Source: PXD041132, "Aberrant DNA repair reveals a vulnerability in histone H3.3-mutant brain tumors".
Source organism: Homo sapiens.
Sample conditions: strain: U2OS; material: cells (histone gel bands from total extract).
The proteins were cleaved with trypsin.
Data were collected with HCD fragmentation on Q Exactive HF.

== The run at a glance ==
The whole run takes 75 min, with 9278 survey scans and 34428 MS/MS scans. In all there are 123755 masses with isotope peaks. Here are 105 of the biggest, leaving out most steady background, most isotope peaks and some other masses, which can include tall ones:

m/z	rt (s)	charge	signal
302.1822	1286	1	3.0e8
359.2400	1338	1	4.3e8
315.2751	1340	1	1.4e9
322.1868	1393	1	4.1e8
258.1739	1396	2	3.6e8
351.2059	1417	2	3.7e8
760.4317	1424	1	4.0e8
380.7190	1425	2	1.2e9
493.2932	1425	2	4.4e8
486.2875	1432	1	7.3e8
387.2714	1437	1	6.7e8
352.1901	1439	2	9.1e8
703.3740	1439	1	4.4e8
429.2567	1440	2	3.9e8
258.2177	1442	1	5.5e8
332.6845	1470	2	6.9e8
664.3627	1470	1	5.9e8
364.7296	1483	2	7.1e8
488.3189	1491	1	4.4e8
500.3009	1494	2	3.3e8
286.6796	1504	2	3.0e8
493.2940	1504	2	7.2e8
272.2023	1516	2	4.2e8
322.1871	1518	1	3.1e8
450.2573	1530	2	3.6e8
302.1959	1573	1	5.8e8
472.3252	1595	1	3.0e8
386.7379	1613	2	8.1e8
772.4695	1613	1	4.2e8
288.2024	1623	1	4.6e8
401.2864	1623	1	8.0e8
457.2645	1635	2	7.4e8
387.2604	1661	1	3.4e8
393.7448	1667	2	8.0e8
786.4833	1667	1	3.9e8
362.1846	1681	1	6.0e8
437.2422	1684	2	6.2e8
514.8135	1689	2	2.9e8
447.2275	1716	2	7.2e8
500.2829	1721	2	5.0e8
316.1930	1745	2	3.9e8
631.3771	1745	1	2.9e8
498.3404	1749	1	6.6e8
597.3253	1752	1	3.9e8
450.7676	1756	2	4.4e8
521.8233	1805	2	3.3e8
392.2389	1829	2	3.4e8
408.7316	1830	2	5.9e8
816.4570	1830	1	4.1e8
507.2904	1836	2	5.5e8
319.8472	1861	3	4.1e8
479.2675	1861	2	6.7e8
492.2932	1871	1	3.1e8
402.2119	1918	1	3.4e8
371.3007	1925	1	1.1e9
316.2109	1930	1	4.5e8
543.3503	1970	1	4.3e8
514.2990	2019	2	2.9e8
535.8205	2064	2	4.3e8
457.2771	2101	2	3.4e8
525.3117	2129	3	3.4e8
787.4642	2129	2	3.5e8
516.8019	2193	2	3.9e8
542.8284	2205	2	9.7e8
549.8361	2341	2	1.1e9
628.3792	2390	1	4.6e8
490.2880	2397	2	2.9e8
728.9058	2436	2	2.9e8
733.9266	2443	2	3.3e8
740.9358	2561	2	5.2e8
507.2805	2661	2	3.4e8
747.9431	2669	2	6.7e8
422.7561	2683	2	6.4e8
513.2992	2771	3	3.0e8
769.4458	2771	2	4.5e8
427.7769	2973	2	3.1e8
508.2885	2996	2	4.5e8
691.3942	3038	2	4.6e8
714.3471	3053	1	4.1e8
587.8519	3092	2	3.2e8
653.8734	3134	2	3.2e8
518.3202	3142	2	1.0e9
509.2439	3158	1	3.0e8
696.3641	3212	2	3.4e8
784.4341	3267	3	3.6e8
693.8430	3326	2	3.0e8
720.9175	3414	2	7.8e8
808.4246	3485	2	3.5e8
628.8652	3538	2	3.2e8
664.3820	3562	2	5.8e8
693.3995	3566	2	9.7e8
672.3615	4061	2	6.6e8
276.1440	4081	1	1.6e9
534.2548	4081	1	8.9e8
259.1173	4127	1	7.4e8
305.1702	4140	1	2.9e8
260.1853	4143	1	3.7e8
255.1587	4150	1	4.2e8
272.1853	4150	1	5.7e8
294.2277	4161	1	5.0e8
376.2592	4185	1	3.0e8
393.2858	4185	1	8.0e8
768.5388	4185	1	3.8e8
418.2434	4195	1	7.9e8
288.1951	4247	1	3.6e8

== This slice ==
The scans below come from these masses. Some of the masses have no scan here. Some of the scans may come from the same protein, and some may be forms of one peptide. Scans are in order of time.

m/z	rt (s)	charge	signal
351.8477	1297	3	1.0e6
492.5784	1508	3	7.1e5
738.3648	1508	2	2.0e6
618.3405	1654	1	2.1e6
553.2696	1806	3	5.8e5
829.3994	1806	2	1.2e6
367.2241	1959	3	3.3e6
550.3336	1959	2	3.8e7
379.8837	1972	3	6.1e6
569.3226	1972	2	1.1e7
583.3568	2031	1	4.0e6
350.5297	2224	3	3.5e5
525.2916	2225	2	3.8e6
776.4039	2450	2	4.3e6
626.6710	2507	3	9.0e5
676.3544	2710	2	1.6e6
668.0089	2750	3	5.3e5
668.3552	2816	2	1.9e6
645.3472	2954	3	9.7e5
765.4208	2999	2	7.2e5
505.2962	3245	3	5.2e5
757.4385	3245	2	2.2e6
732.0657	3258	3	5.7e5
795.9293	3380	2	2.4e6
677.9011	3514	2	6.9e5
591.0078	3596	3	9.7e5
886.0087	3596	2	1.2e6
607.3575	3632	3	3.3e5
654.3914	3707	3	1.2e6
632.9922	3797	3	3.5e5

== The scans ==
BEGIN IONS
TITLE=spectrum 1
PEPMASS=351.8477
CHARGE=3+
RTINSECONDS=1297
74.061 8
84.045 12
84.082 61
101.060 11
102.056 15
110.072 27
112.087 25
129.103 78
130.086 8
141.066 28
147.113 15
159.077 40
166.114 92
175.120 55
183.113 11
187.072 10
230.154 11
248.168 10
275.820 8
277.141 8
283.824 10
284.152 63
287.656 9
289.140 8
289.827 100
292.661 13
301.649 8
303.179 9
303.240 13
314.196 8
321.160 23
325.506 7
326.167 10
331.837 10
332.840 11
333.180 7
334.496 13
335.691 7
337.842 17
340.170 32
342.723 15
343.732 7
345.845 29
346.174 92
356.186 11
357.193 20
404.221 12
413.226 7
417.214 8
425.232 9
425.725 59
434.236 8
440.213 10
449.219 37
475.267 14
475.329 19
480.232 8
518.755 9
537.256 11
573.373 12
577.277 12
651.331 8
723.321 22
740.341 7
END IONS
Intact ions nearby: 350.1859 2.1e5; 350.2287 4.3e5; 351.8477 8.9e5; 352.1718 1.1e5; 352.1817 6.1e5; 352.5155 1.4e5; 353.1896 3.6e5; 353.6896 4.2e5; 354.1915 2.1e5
Top hit: GEHRQDRR
Assignment confidence: good
Source protein: RNA-binding protein FUS (FUS, P35637)
Ions assigned:
- 289.827: y6^3
- 166.114: y2^2
- 346.174: precursor-17^3
- 425.725: y6-17^2
- 175.120: y1
- 159.077: a2
- 345.845: precursor-18^3
- 110.072: imm H
- 112.087: imm R-17
- 723.321: b6
- 357.193: y5-17^2
- 102.056: imm E
- 84.045: imm E-18
- 332.840: y7^3
- 537.256: int HRQD
- 440.213: b7^2
- 187.072: b2
- 287.656: y4^2
- 425.232: y6-18^2
- 434.236: y6^2
- 314.196: y2-17
- 480.232: b4

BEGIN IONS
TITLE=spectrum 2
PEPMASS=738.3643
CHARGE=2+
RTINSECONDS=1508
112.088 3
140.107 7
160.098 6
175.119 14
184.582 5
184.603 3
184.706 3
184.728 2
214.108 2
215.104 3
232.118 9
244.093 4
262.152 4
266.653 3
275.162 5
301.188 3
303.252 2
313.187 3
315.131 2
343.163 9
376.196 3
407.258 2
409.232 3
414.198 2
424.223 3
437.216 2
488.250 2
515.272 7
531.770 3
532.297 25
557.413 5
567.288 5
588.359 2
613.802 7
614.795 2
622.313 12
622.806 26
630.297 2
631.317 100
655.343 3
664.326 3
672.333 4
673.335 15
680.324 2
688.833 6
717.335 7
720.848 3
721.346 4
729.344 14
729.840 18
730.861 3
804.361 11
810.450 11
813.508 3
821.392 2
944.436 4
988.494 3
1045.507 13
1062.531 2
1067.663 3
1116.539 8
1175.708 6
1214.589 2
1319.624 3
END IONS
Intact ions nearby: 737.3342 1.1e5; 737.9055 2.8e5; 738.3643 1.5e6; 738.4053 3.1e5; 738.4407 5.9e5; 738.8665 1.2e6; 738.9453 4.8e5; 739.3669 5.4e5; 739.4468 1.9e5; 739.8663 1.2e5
Top hit: VDQAGK(prop)SSDNRSR
Assignment confidence: good
Source protein: Cold-inducible RNA-binding protein (CIRBP, Q14011)
Ions assigned:
- 631.317: y11^2
- 622.806: y11-17^2
- 532.297: y4
- 175.119: y1
- 1045.507: y9-17
- 622.313: y11-18^2
- 804.361: y7-17
- 343.163: b3
- 1116.539: y10-17
- 717.335: y6-17
- 515.272: y4-17
- 688.833: y12^2
- 567.288: y10^2
- 262.152: y2
- 944.436: b9
- 244.093: int DQ
- 655.343: b6
- 215.104: b2
- 112.088: imm R-17
- 531.770: y9^2
- 313.187: int AGK(prop)
- 821.392: y7
- 414.198: b4
- 630.297: y5-17
- 680.324: y12-17^2
- 1062.531: y9
- 1214.589: b11
- 315.131: int DQA

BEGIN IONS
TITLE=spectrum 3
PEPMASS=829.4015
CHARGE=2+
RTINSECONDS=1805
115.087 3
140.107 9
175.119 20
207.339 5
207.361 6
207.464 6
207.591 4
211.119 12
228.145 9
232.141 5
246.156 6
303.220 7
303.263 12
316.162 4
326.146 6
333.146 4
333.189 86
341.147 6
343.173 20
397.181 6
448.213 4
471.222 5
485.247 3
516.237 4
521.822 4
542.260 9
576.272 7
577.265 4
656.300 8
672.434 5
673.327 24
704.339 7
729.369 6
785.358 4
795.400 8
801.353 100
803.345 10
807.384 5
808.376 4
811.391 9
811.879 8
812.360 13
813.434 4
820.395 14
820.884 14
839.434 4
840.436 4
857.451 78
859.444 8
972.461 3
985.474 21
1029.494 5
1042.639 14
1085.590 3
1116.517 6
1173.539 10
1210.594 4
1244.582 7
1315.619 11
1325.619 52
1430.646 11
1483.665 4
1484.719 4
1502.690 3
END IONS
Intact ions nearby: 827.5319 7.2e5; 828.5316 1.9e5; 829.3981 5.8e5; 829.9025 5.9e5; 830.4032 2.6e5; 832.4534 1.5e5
Top hit: ARDAAGSGDK(prop)PGADTGR
Assignment confidence: good
Source protein: Large ribosomal subunit protein mL53 (MRPL53, Q96EL3)
Ions assigned:
- 801.353: b9
- 333.189: y3
- 857.451: y8
- 1325.619: b14
- 673.327: y7
- 985.474: b10
- 175.119: y1
- 343.173: b3
- 820.395: precursor-18^2
- 820.884: precursor-17^2
- 211.119: b2-17
- 1315.619: y14
- 1430.646: y15
- 1173.539: y12
- 228.145: b2
- 542.260: b6
- 656.300: y7-17
- 1244.582: y13
- 576.272: y6
- 1116.517: y11
- 341.147: int PGAD
- 397.181: b4-17
- 326.146: b3-17
- 1029.494: y10
- 232.141: y2
- 448.213: y4
- 1210.594: b13
- 785.358: y16-17^2
- 840.436: y8-17
- 1483.665: b16
- 316.162: y3-17
- 839.434: y8-18
- 972.461: y9
- 485.247: b5

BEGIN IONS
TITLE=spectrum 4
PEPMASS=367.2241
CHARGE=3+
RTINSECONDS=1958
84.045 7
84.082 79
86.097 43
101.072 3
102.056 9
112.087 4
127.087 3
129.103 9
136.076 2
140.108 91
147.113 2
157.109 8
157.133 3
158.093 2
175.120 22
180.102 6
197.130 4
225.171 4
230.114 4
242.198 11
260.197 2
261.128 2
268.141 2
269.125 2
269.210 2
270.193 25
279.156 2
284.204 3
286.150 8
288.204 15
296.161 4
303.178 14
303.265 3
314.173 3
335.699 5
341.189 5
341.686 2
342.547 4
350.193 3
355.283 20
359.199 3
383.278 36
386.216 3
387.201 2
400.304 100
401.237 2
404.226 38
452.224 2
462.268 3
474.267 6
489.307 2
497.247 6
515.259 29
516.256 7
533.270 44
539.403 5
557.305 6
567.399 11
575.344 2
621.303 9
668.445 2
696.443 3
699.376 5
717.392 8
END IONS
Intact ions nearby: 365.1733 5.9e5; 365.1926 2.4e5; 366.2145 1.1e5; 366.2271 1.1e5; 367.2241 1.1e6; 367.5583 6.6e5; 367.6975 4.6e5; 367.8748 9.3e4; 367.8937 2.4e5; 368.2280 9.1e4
Top hit: RIIK(prop)ETQR
Assignment confidence: good
Source protein: Ubiquitin-conjugating enzyme E2 N (UBE2N, P61088) (or a close relative)
Ions assigned:
- 533.270: y4
- 86.097: imm L/I
- 404.226: y3
- 383.278: b3
- 515.259: y4-18
- 270.193: b2
- 175.120: y1
- 355.283: a3
- 303.178: y2
- 567.399: b4
- 242.198: a2
- 102.056: imm E
- 717.392: y5
- 157.109: y1-18
- 286.150: y2-17
- 84.045: imm E-18
- 699.376: y5-18
- 539.403: a4
- 112.087: imm R-17
- 296.161: int K(prop)E-18
- 230.114: int TQ
- 696.443: b5
- 284.204: b4^2
- 386.216: y3-18
- 127.087: b2-17^2
- 359.199: y5^2
- 314.173: int K(prop)E
- 101.072: imm Q
- 350.193: y5-18^2
- 387.201: y3-17
- 668.445: a5
- 158.093: y1-17

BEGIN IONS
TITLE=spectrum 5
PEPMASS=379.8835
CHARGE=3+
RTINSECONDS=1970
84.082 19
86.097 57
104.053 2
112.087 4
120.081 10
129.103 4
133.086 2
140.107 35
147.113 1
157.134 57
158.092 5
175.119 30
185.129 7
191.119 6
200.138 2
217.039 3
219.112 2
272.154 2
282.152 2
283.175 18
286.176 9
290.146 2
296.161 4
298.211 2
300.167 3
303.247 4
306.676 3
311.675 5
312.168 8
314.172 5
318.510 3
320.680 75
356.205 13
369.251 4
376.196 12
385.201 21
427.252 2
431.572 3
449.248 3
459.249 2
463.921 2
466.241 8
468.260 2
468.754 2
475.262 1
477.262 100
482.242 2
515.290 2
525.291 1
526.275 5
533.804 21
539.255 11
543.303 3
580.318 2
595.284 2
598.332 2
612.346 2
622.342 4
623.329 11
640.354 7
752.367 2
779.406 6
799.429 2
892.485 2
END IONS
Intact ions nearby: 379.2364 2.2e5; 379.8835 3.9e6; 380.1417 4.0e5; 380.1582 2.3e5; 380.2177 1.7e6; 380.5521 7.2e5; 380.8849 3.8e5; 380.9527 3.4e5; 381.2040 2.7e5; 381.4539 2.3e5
Top hit: ALK(prop)EPPRDR
Assignment confidence: good
Source protein: Large ribosomal subunit protein uL11 (RPL12, P30050)
Ions assigned:
- 477.262: y7^2
- 320.680: y5^2
- 157.134: a2
- 86.097: imm L/I
- 175.119: y1
- 385.201: y6^2
- 533.804: y8^2
- 356.205: y8^3
- 376.196: y6-18^2
- 623.329: y5-17
- 286.176: int K(prop)E-28
- 466.241: int PPRD
- 312.168: y5-17^2
- 185.129: b2
- 640.354: y5
- 311.675: y5-18^2
- 526.275: y4-17
- 314.172: int K(prop)E
- 158.092: y1-17
- 622.342: y5-18
- 112.087: imm R-17
- 296.161: int K(prop)E-18
- 369.251: b3
- 543.303: y4
- 318.510: y7^3
- 290.146: y2
- 298.211: int LK(prop)
- 468.754: y7-17^2
- 468.260: y7-18^2
- 272.154: y4^2
- 752.367: y6-17
- 525.291: y4-18

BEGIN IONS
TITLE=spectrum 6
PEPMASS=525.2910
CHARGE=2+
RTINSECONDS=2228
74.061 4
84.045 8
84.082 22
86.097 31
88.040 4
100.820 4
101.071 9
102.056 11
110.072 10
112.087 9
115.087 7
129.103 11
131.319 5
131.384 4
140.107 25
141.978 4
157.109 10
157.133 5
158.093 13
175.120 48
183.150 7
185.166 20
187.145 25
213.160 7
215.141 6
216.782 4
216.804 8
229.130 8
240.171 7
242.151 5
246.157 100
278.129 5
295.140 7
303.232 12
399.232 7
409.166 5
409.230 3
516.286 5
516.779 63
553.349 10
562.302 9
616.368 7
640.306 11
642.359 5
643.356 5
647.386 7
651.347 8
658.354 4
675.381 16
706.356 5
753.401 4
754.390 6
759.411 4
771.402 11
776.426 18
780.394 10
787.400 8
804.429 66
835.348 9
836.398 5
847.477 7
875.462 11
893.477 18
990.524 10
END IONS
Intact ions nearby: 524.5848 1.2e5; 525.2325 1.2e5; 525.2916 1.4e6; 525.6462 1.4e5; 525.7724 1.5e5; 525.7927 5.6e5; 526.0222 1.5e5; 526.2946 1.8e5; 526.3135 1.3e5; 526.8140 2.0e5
Top hit: RIEYIEAR
Assignment confidence: firm
Source protein: Protein BRICK1 (BRK1, Q8WUW1)
Ions assigned:
- 246.157: y2
- 804.429: b6
- 516.779: precursor-17^2
- 175.120: y1
- 86.097: imm L/I
- 893.477: y7
- 675.381: b5
- 158.093: y1-17
- 875.462: b7
- 102.056: imm E
- 157.109: y1-18
- 780.394: y6
- 112.087: imm R-17
- 562.302: b4
- 651.347: y5
- 229.130: y2-17
- 84.045: imm E-18
- 787.400: b6-17
- 647.386: a5
- 399.232: b3
- 516.286: precursor-18^2
- 658.354: b5-17

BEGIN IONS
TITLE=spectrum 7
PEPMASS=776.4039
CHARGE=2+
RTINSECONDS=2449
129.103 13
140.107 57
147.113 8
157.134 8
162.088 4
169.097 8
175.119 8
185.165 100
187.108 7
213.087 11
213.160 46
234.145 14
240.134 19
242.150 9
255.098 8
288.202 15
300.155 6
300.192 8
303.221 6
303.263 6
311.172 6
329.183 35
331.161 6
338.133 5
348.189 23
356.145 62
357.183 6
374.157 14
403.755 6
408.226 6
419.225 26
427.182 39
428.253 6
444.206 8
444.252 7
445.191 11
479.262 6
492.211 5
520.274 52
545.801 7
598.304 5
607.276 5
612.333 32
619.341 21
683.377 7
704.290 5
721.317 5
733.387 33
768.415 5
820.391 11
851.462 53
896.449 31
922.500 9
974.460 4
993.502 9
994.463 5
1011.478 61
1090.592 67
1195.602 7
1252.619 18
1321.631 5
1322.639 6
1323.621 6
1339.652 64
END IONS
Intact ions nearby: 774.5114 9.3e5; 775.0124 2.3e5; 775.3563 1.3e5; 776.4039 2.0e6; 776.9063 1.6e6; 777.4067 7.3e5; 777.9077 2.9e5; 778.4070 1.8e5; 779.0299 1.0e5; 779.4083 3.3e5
Top hit: IVSGK(prop)DYNVTANSK
Assignment confidence: good
Source protein: L-lactate dehydrogenase A chain (LDHA, P00338)
Ions assigned:
- 185.165: a2
- 1339.652: y12
- 1011.478: y9
- 520.274: y5
- 213.160: b2
- 329.183: int SGK(prop)
- 733.387: y7
- 896.449: y8
- 419.225: y4
- 348.189: y3
- 619.341: y6
- 1252.619: y11
- 234.145: y2
- 129.103: y1-18
- 242.150: int GK(prop)
- 444.206: int SGK(prop)D
- 300.192: b3
- 169.097: int VS-18
- 147.113: y1
- 1195.602: y10
- 187.108: int VS
- 331.161: y3-17
- 300.155: int K(prop)D
- 428.253: int VSGK(prop)
- 311.172: int SGK(prop)-18
- 1322.639: y12-18 M+1
- 598.304: y10^2
- 1321.631: y12-18
- 492.211: int DYNV

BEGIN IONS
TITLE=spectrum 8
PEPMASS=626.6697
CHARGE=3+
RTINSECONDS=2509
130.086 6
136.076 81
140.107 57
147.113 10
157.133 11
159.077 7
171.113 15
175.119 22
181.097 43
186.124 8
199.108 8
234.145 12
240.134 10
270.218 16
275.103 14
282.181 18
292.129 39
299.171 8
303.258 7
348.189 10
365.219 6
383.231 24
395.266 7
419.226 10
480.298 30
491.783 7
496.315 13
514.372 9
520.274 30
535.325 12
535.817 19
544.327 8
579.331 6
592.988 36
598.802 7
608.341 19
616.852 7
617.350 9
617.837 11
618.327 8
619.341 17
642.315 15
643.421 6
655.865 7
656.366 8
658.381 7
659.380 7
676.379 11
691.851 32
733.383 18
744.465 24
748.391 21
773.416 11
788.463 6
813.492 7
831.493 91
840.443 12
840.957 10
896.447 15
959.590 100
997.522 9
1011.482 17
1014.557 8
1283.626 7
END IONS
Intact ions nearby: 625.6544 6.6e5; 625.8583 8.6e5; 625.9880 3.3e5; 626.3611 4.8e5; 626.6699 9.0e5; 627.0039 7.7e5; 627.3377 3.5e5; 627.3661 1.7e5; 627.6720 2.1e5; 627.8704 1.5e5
Compared with scan 7, this peptide measures about 326.19 Da heavier. Shared peaks include that scan's y2, y3, y4, y5, y6, y7, y8 and y9.
Top hit: TPK(prop)IVSGKDYNVTANSK
Assignment confidence: good
Source protein: L-lactate dehydrogenase A chain (LDHA, P00338)
Ions assigned:
- 136.076: imm Y
- 181.097: b2-18
- 592.988: y16^3
- 691.851: y13^2
- 520.274: y5
- 383.231: b3
- 748.391: y14^2
- 733.383: y7
- 1011.482: y9
- 619.341: y6
- 896.447: y8
- 171.113: a2
- 642.315: y12^2
- 496.315: b4
- 840.443: y15^2
- 234.145: y2
- 348.189: y3
- 419.226: y4
- 147.113: y1
- 199.108: b2
- 395.266: int PK(prop)I
- 1283.626: y12
- 491.783: b9^2
- 598.802: y11^2
- 130.086: y1-17
- 365.219: b3-18

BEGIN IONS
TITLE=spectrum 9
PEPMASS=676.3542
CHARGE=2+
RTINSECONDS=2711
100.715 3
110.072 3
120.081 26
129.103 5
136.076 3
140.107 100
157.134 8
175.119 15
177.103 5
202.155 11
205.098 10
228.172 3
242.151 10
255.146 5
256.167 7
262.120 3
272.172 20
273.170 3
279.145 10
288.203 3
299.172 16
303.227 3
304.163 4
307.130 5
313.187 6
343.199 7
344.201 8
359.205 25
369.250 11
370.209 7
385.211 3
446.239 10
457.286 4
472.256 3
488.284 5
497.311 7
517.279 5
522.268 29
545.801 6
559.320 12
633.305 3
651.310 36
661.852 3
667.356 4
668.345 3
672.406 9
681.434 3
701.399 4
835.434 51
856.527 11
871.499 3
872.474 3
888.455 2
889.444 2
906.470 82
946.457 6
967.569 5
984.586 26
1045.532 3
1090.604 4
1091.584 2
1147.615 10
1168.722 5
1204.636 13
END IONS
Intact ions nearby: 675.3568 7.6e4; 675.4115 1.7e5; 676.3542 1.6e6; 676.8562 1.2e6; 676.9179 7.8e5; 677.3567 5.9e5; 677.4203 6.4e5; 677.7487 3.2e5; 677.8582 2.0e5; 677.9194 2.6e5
Top hit: FGGK(prop)AK(prop)EYSPR
Assignment confidence: good
Source protein: Holocytochrome c-type synthase (HCCS, P53701)
Ions assigned:
- 906.470: y7
- 835.434: y6
- 651.310: y5
- 522.268: y4
- 120.081: imm F
- 359.205: y3
- 272.172: y2
- 299.172: int GGK(prop)
- 175.119: y1
- 1204.636: y10
- 446.239: b4
- 1147.615: y9
- 205.098: b2
- 242.151: int GK(prop)
- 497.311: int GK(prop)AK(prop)
- 370.209: int GGK(prop)A
- 256.167: int K(prop)A
- 313.187: int GK(prop)A
- 545.801: y8^2
- 177.103: a2
- 517.279: b5
- 255.146: y2-17
- 667.356: precursor-18^2
- 701.399: b6
- 385.211: int AK(prop)E
- 228.172: int K(prop)A-28
- 136.076: imm Y
- 262.120: b3
- 633.305: y5-18
- 889.444: y7-17
- 888.455: y7-18

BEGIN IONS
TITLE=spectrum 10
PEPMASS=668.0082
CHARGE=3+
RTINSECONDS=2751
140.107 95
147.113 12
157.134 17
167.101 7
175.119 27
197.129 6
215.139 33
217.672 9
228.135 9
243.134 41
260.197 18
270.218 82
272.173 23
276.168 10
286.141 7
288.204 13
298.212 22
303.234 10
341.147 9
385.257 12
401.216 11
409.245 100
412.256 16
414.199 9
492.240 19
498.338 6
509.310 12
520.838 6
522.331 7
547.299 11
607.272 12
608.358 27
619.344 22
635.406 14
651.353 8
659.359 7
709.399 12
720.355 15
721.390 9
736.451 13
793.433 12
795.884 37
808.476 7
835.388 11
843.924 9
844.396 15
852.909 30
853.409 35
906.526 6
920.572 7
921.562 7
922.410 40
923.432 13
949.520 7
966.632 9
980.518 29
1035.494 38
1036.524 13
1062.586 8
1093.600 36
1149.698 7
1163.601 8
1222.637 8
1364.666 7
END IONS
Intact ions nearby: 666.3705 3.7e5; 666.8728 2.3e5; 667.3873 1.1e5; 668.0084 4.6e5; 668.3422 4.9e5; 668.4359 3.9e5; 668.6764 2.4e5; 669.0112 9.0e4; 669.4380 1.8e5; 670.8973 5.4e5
Top hit: K(prop)INPENSKLSDLDSETR
Assignment confidence: good
Source protein: Nuclear migration protein nudC (NUDC, Q9Y266)
Ions assigned:
- 270.218: a2
- 922.410: y8
- 1035.494: y9
- 795.884: y14^2
- 853.409: y15^2 M+1
- 852.909: y15^2
- 175.119: y1
- 298.212: b2
- 492.240: y4
- 157.134: a1
- 412.256: b3
- 844.396: y15-17^2
- 720.355: y6
- 607.272: y5
- 509.310: b4
- 835.388: y7
- 276.168: y2
- 341.147: int NPE
- 1163.601: y10
- 1062.586: b9-18
- 1364.666: y12
- 949.520: b8-18

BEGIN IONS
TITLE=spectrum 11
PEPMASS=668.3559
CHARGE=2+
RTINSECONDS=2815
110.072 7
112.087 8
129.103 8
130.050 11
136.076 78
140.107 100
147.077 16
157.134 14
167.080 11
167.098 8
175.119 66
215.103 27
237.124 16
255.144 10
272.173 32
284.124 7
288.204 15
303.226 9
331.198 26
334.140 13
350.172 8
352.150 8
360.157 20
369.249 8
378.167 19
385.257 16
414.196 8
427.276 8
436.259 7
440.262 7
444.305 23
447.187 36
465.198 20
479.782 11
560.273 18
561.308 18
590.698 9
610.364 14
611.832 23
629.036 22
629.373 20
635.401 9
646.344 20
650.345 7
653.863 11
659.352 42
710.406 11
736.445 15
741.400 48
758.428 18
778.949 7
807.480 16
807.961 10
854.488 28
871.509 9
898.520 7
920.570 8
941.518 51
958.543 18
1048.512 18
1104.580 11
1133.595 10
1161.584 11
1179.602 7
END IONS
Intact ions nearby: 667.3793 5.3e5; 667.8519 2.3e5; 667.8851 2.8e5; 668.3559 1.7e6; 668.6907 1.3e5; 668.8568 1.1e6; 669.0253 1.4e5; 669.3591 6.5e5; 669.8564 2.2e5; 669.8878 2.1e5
Top hit: (ac)-ATYSLANERLR
Assignment confidence: firm
Source protein: Mediator of RNA polymerase II transcription subunit 11 (MED11, Q9P086)
Ions assigned:
- 136.076: imm Y
- 175.119: y1
- 941.518: y8-17
- 741.400: y6-17
- 659.352: precursor-18^2
- 447.187: b4-18
- 854.488: y7-17
- 215.103: b2
- 611.832: y10^2
- 444.305: y3
- 360.157: b3-18
- 465.198: b4
- 378.167: b3
- 758.428: y6
- 958.543: y8
- 561.308: y9^2
- 1048.512: b9
- 560.273: b5-18
- 288.204: y2
- 334.140: int TYS-18
- 1161.584: b10
- 1104.580: y9-17
- 1133.595: a10
- 871.509: y7
- 350.172: a3
- 427.276: y3-17
- 112.087: imm R-17
- 352.150: int TYS
- 436.259: y7^2

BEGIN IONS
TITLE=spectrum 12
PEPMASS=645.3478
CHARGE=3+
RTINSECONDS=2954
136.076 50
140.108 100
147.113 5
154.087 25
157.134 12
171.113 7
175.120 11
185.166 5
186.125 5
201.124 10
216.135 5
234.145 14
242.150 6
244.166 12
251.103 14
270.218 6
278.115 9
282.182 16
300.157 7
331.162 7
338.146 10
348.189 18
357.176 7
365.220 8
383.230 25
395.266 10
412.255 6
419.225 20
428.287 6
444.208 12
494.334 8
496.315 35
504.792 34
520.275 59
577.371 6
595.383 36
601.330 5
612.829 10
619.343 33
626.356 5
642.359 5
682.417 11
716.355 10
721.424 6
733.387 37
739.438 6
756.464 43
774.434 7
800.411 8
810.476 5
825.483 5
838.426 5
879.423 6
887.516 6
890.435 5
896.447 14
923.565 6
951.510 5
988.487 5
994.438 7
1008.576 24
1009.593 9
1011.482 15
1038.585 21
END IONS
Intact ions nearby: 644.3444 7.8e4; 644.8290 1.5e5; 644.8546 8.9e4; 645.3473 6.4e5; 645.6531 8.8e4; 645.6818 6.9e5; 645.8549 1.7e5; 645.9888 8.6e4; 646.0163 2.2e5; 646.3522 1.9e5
Compared with scan 8, this peptide measures about 56.03 Da heavier. Recurring here: scan 8's y2, y3, y4, y5, y6, y7, y8 and y9.
Top hit: TPK(prop)IVSGK(prop)DYNVTANSK
Assignment confidence: tentative
Source protein: L-lactate dehydrogenase A chain (LDHA, P00338), if the peptide is right
Ions assigned:
- 520.275: y5
- 136.076: imm Y
- 733.387: y7
- 595.383: b5
- 496.315: b4
- 619.343: y6
- 383.230: b3
- 1038.585: b9
- 419.225: y4
- 348.189: y3
- 282.182: int PK(prop)
- 1011.482: y9
- 896.447: y8
- 234.145: y2
- 444.208: int SGK(prop)D
- 682.417: b6
- 201.124: int VT
- 716.355: y7-17
- 395.266: int PK(prop)I
- 278.115: int YN
- 365.220: b3-18
- 494.334: int PK(prop)IV
- 331.162: y3-17
- 300.157: int K(prop)D
- 357.176: int GK(prop)D
- 171.113: a2
- 879.423: y8-17
- 577.371: b5-18
- 923.565: b8
- 721.424: b7-18
- 739.438: b7
- 242.150: int GK(prop)
- 216.135: y2-18
- 601.330: b10^2
- 147.113: y1

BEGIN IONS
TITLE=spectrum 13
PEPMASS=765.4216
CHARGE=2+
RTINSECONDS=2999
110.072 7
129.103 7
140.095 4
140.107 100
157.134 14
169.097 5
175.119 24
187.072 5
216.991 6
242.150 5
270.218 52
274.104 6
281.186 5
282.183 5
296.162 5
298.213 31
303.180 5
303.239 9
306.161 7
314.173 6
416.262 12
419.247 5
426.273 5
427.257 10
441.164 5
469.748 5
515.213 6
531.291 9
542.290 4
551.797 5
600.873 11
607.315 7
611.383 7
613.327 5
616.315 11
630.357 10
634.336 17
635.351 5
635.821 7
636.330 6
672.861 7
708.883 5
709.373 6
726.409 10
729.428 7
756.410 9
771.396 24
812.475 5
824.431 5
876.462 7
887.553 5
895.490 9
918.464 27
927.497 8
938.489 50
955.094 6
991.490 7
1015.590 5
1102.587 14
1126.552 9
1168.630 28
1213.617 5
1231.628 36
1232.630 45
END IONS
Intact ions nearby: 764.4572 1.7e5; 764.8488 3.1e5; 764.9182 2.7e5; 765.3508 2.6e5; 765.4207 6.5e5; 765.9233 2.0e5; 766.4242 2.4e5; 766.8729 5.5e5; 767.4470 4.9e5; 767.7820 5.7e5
Top hit: LK(prop)GK(prop)DM(ox)VVDIQR
Assignment confidence: good
Source protein: Nuclear migration protein nudC (NUDC, Q9Y266)
Ions assigned:
- 270.218: a2
- 1232.630: y10
- 298.213: b2
- 1168.630: y10-64
- 175.119: y1
- 416.262: y3
- 427.257: int VVDI
- 630.357: y5
- 531.291: y4
- 927.497: y8-64
- 991.490: y8
- 729.428: y6
- 876.462: y7
- 314.173: int VVD
- 303.180: y2
- 708.883: y11^2
- 613.327: y5-17
- 426.273: int K(prop)GK(prop)
- 281.186: b2-17

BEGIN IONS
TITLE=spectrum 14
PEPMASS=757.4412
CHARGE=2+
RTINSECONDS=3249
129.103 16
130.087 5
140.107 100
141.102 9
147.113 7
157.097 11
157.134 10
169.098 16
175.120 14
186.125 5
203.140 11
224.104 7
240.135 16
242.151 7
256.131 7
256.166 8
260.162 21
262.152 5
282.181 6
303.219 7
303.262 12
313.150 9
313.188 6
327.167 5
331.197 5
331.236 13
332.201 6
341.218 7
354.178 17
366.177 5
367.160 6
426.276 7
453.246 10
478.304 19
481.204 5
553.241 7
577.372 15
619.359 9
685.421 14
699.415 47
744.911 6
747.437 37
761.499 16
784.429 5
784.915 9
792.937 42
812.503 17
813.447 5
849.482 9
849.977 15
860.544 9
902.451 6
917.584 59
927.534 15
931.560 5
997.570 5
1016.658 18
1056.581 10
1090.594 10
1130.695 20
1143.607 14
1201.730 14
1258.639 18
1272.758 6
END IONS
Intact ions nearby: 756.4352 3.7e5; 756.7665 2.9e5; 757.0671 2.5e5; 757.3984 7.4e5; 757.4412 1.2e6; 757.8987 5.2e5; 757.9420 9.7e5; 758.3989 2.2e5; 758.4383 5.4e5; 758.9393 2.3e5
Top hit: GSPAANVGVK(prop)VFK(prop)K
Assignment confidence: good
Source protein: Transthyretin (TTR, O46375, Bos taurus), a common contaminant
Ions assigned:
- 917.584: y7
- 1130.695: y9
- 478.304: y3
- 1016.658: y8
- 354.178: int PAAN
- 240.135: int PAA
- 129.103: y1-18
- 761.499: y5
- 577.372: y4
- 1201.730: y10
- 685.421: y12^2
- 331.236: y2
- 453.246: int PAANV
- 313.150: b4
- 256.166: int VGV
- 341.218: int GVK(prop)
- 224.104: b3-18
- 256.131: int SPA
- 147.113: y1
- 1272.758: y11
- 481.204: b6-17
- 130.087: y1-17
- 366.177: b5-18
- 327.167: int SPAA

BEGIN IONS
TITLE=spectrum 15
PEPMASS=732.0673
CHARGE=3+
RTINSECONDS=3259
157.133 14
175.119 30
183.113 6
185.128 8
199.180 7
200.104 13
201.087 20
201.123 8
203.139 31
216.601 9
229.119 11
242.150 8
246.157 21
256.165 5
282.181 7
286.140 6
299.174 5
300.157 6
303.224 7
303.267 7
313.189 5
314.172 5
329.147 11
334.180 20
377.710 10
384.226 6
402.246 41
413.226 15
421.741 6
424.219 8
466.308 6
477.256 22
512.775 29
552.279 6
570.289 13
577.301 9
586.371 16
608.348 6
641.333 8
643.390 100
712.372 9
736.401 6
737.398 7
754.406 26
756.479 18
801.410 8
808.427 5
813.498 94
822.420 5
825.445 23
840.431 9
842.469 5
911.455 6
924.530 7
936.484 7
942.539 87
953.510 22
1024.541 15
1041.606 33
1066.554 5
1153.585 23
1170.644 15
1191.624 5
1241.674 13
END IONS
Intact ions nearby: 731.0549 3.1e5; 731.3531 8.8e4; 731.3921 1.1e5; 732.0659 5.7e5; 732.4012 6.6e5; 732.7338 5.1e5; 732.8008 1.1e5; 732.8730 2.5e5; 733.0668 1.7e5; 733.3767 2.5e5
Top hit: IAEQQK(prop)AQAEVEGLGK(prop)GVAR
Assignment confidence: good
Source protein: Plectin (PLEC, Q15149)
Ions assigned:
- 643.390: y6
- 813.498: y8
- 942.539: y9
- 402.246: y4
- 1041.606: y10
- 175.119: y1
- 512.775: b9^2
- 754.406: b6
- 825.445: b7
- 1153.585: b10
- 477.256: b8^2
- 953.510: b8
- 246.157: y2
- 201.087: int AE
- 756.479: y7
- 586.371: y5
- 1024.541: b9
- 413.226: b7^2
- 1170.644: y11
- 157.133: a2
- 200.104: int AQ
- 570.289: b5
- 1241.674: y12
- 329.147: int AEQ
- 229.119: int EV
- 377.710: b6^2
- 577.301: b10^2
- 712.372: y14-17^2
- 424.219: b4-18
- 201.123: int EV-28
- 185.128: b2
- 242.150: int GK(prop)
- 924.530: y9-18
- 936.484: b8-17
- 384.226: int QK(prop)A
- 286.140: int VEG
- 736.401: b6-18
- 300.157: int AEV
- 552.279: b5-18
- 313.189: int QK(prop)
- 299.174: int GK(prop)G
- 314.172: b3
- 808.427: b7-17
- 256.165: int K(prop)A

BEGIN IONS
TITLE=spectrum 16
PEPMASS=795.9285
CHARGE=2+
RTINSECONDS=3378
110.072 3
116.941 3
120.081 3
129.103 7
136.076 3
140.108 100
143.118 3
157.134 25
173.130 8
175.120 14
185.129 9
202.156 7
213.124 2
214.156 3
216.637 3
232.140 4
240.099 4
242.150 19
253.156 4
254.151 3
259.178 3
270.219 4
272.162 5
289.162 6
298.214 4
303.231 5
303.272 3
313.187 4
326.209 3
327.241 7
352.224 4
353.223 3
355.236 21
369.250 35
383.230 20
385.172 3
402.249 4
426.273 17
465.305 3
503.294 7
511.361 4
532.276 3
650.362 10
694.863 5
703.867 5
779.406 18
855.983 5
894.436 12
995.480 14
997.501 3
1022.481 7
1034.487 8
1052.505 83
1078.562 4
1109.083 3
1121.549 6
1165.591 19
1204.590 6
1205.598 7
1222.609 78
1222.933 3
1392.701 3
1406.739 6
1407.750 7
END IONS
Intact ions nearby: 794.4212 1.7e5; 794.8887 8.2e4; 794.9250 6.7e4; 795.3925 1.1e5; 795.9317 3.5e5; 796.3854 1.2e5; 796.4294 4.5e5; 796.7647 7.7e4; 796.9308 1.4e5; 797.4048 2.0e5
Top hit: ALK(prop)GIGTDEFTLNR
Assignment confidence: good
Source protein: Annexin A3 (ANXA3, P12429)
Ions assigned:
- 1052.505: y9
- 1222.609: y11
- 369.250: b3
- 157.134: a2
- 355.236: int LK(prop)G
- 242.150: int K(prop)G
- 1165.591: y10
- 779.406: y6
- 426.273: b4
- 995.480: y8
- 175.120: y1
- 894.436: y7
- 650.362: y5
- 185.129: b2
- 1034.487: y9-18
- 503.294: y4
- 1205.598: y11-17
- 1407.750: y12 M+1
- 1406.739: y12
- 1204.590: y11-18
- 289.162: y2
- 694.863: y12-18^2
- 272.162: int IGT
- 703.867: y12^2
- 352.224: b3-17
- 298.214: int LK(prop)
- 402.249: y3
- 270.219: int LK(prop)-28
- 120.081: imm F
- 254.151: int IGT-18
- 214.156: int K(prop)G-28

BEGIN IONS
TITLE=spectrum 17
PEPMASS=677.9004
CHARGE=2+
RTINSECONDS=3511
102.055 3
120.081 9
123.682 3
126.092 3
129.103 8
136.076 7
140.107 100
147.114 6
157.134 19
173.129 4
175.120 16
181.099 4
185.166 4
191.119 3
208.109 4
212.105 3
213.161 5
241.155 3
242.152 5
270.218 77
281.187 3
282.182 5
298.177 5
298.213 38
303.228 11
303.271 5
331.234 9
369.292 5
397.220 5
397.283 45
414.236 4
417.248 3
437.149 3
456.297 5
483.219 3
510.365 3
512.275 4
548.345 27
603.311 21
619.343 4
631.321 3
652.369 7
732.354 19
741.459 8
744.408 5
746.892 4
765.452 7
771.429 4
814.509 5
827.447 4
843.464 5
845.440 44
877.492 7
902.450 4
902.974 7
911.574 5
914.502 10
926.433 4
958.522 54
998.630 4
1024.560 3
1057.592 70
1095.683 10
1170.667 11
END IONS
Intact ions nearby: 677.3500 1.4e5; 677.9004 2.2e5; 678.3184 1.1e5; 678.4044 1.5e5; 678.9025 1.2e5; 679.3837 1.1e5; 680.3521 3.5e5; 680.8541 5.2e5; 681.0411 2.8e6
Top hit: K(prop)LVILEGELER
Assignment confidence: good
Source protein: Tropomyosin alpha-4 chain (TPM4, P67936) (or a close relative)
Ions assigned:
- 270.218: a2
- 1057.592: y9
- 958.522: y8
- 397.283: b3
- 845.440: y7
- 298.213: b2
- 603.311: y5
- 732.354: y6
- 157.134: a1
- 175.120: y1
- 1170.667: y10
- 213.161: int LV
- 185.166: int LV-28
- 102.055: imm E
- 510.365: b4
- 281.187: b2-17
- 417.248: y3

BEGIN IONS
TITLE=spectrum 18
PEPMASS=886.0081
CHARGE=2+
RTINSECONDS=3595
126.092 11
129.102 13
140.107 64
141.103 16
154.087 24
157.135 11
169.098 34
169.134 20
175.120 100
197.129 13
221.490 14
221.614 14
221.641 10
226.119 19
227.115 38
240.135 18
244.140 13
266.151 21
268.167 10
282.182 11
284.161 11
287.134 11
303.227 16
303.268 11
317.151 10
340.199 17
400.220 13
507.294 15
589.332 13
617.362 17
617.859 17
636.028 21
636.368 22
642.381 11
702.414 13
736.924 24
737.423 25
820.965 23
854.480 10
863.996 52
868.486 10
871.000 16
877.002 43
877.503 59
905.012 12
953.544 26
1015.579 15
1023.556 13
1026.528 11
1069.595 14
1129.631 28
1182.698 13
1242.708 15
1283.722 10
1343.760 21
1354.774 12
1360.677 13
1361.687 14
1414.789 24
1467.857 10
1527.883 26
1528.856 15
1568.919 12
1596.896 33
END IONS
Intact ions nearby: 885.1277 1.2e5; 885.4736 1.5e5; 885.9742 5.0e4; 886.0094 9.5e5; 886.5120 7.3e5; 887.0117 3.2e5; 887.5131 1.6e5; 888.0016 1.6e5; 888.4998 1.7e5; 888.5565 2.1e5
Top hit: SRLATLNEK(prop)LTALER
Assignment confidence: good
Source protein: Protein BRICK1 (BRK1, Q8WUW1)
Ions assigned:
- 175.120: y1
- 877.503: precursor-17^2
- 877.002: precursor-18^2
- 227.115: b2-17
- 1596.896: b14
- 1129.631: y9
- 1527.883: y13
- 1414.789: y12
- 1343.760: y11
- 340.199: b3-17
- 1242.708: y10
- 1015.579: y8
- 1069.595: b9
- 702.414: y6
- 244.140: b2
- 1182.698: b10
- 589.332: y5
- 400.220: y3-17
- 1354.774: b12
- 287.134: y2-17
- 1467.857: b13
- 1283.722: b11

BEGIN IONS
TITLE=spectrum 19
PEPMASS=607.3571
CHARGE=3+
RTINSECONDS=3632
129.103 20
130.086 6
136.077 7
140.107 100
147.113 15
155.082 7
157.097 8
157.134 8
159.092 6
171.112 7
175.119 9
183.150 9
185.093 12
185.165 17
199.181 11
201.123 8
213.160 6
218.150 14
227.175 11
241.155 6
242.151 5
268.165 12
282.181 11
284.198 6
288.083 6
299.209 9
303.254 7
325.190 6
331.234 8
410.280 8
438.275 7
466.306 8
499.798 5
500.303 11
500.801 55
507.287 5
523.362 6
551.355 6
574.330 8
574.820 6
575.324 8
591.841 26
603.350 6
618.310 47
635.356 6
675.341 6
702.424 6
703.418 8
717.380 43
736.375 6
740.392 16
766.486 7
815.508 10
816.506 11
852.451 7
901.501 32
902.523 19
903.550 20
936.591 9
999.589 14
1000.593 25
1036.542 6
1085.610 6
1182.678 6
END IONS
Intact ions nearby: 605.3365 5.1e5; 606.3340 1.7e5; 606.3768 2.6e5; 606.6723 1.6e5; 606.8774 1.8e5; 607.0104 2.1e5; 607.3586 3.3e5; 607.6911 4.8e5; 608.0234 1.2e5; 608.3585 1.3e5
Top hit: IGPLGLSPK(prop)K(prop)VGDDIAK
Assignment confidence: good
Source protein: Large ribosomal subunit protein uL11 (RPL12, P30050)
Ions assigned:
- 618.310: y6
- 717.380: y7
- 901.501: y8
- 591.841: y10^2
- 129.103: y1-18
- 147.113: y1
- 218.150: y2
- 268.165: b3
- 331.234: y3
- 466.306: int PK(prop)K(prop)
- 201.123: y2-17
- 171.112: b2
- 438.275: b5
- 325.190: int GPLG
- 130.086: y1-17
- 288.083: int GDD
- 284.198: int LGL
- 551.355: b6
- 1182.678: y10
- 635.356: y11^2
- 523.362: a6

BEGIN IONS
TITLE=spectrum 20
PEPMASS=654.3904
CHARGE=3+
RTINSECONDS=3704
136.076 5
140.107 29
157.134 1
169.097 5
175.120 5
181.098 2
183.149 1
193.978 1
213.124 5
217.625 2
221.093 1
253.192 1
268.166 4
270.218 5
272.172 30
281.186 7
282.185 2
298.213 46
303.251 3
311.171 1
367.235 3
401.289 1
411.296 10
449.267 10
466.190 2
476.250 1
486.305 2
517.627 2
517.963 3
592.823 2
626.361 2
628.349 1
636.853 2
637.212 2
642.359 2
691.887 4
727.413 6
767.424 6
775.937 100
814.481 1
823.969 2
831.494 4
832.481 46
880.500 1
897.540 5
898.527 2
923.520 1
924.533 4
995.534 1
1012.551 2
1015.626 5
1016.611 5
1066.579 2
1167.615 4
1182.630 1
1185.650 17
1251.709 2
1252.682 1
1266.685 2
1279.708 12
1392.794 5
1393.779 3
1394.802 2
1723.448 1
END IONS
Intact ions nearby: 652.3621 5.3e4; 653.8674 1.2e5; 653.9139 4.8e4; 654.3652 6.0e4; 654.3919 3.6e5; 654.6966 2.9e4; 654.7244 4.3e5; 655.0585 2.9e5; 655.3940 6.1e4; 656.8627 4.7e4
Top hit: LK(prop)LPAVVTADLRLNEPR
Assignment confidence: good
Source protein: Electron transfer flavoprotein subunit beta (ETFB, P38117)
Ions assigned:
- 775.937: y14^2
- 298.213: b2
- 832.481: y15^2
- 272.172: y2
- 411.296: b3
- 449.267: y7^2
- 281.186: b2-17
- 727.413: y13^2
- 767.424: y6-17
- 270.218: a2
- 175.120: y1
- 169.097: int PA
- 897.540: y7
- 268.166: int PAV
- 691.887: y12^2
- 924.533: y16^2
- 1167.615: y10-17
- 517.963: y14^3 M+1
- 367.235: int PAVV
- 642.359: y11^2
- 1266.685: y11-17
- 823.969: y15-17^2
- 592.823: y10^2
- 1066.579: y9-17
- 517.627: y14^3
- 1012.551: y8
- 880.500: y7-17
- 995.534: y8-17
- 628.349: y5

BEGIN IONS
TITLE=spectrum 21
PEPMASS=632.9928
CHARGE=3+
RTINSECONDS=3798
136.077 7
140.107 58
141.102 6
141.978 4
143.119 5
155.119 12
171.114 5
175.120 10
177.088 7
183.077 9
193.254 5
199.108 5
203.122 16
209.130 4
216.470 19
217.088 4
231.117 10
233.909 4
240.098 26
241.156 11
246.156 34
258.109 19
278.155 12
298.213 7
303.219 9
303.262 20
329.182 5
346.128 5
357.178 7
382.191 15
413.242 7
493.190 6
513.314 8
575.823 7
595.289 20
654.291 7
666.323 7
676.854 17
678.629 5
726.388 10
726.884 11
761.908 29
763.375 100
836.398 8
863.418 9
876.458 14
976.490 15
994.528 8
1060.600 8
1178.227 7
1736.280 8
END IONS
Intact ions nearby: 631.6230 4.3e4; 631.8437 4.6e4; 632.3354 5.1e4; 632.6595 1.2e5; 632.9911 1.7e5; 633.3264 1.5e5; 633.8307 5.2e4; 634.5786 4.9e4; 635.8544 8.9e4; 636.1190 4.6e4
Top hit: VMFTEDLK(prop)LPASFDAR with an M+1 precursor
Assignment confidence: good
Source protein: Cathepsin B (CTSB, P07858)
Ions assigned:
- 763.375: y7
- 246.156: y2
- 595.289: y5
- 203.122: a2
- 382.191: y7^2
- 876.458: y8
- 175.120: y1
- 231.117: b2
- 836.398: b7
- 666.323: y6
- 413.242: int DLK(prop)
- 346.128: int TED

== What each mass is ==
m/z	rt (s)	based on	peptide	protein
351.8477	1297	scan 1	GEHRQDRR	FUS
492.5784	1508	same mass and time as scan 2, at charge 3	VDQAGK(prop)SSDNRSR	CIRBP
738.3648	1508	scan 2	VDQAGK(prop)SSDNRSR	CIRBP
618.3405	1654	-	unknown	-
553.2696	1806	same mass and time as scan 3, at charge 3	ARDAAGSGDK(prop)PGADTGR	MRPL53
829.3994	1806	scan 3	ARDAAGSGDK(prop)PGADTGR	MRPL53
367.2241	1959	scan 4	RIIK(prop)ETQR	UBE2N (or a close relative)
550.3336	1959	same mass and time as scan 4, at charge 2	RIIK(prop)ETQR	UBE2N (or a close relative)
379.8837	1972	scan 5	ALK(prop)EPPRDR	RPL12
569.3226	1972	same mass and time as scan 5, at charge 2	ALK(prop)EPPRDR	RPL12
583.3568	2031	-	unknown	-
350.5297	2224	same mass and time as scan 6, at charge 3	RIEYIEAR	BRK1
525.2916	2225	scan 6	RIEYIEAR	BRK1
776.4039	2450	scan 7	IVSGK(prop)DYNVTANSK	LDHA
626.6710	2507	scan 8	TPK(prop)IVSGKDYNVTANSK	LDHA
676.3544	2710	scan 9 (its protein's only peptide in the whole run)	FGGK(prop)AK(prop)EYSPR	HCCS (rests on one peptide)
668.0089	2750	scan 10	K(prop)INPENSKLSDLDSETR	NUDC
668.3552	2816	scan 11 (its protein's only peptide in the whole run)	(ac)-ATYSLANERLR	MED11 (rests on one peptide)
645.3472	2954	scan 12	TPK(prop)IVSGK(prop)DYNVTANSK (uncertain)	LDHA, if the peptide is right
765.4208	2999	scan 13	LK(prop)GK(prop)DM(ox)VVDIQR	NUDC
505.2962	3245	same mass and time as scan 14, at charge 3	GSPAANVGVK(prop)VFK(prop)K	TTR of Bos taurus, a contaminant
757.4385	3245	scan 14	GSPAANVGVK(prop)VFK(prop)K	TTR of Bos taurus, a contaminant
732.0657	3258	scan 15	IAEQQK(prop)AQAEVEGLGK(prop)GVAR	PLEC
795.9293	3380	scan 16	ALK(prop)GIGTDEFTLNR	ANXA3
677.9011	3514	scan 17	K(prop)LVILEGELER	TPM4 (or a close relative)
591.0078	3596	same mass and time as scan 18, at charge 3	SRLATLNEK(prop)LTALER	BRK1
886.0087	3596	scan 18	SRLATLNEK(prop)LTALER	BRK1
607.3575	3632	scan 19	IGPLGLSPK(prop)K(prop)VGDDIAK	RPL12
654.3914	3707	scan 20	LK(prop)LPAVVTADLRLNEPR	ETFB
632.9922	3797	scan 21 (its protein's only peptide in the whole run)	VMFTEDLK(prop)LPASFDAR with an M+1 precursor	CTSB (rests on one peptide)

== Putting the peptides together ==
- Scans 5 and 19: 2 peptides of Large ribosomal subunit protein uL11 (RPL12, P30050). These scans cover residues 32-48 and 84-92 of its 165 residues.
- Scans 6 and 18: 2 peptides of Protein BRICK1 (BRK1, Q8WUW1). These scans cover residues 45-67 of its 75 residues.
- Scans 7 and 8: 2 peptides of L-lactate dehydrogenase A chain (LDHA, P00338). These scans cover residues 74-90 of its 332 residues. Scan 12 may belong here too.
- Scans 10 and 13: 2 peptides of Nuclear migration protein nudC (NUDC, Q9Y266). These scans cover residues 193-204 and 268-284 of its 331 residues.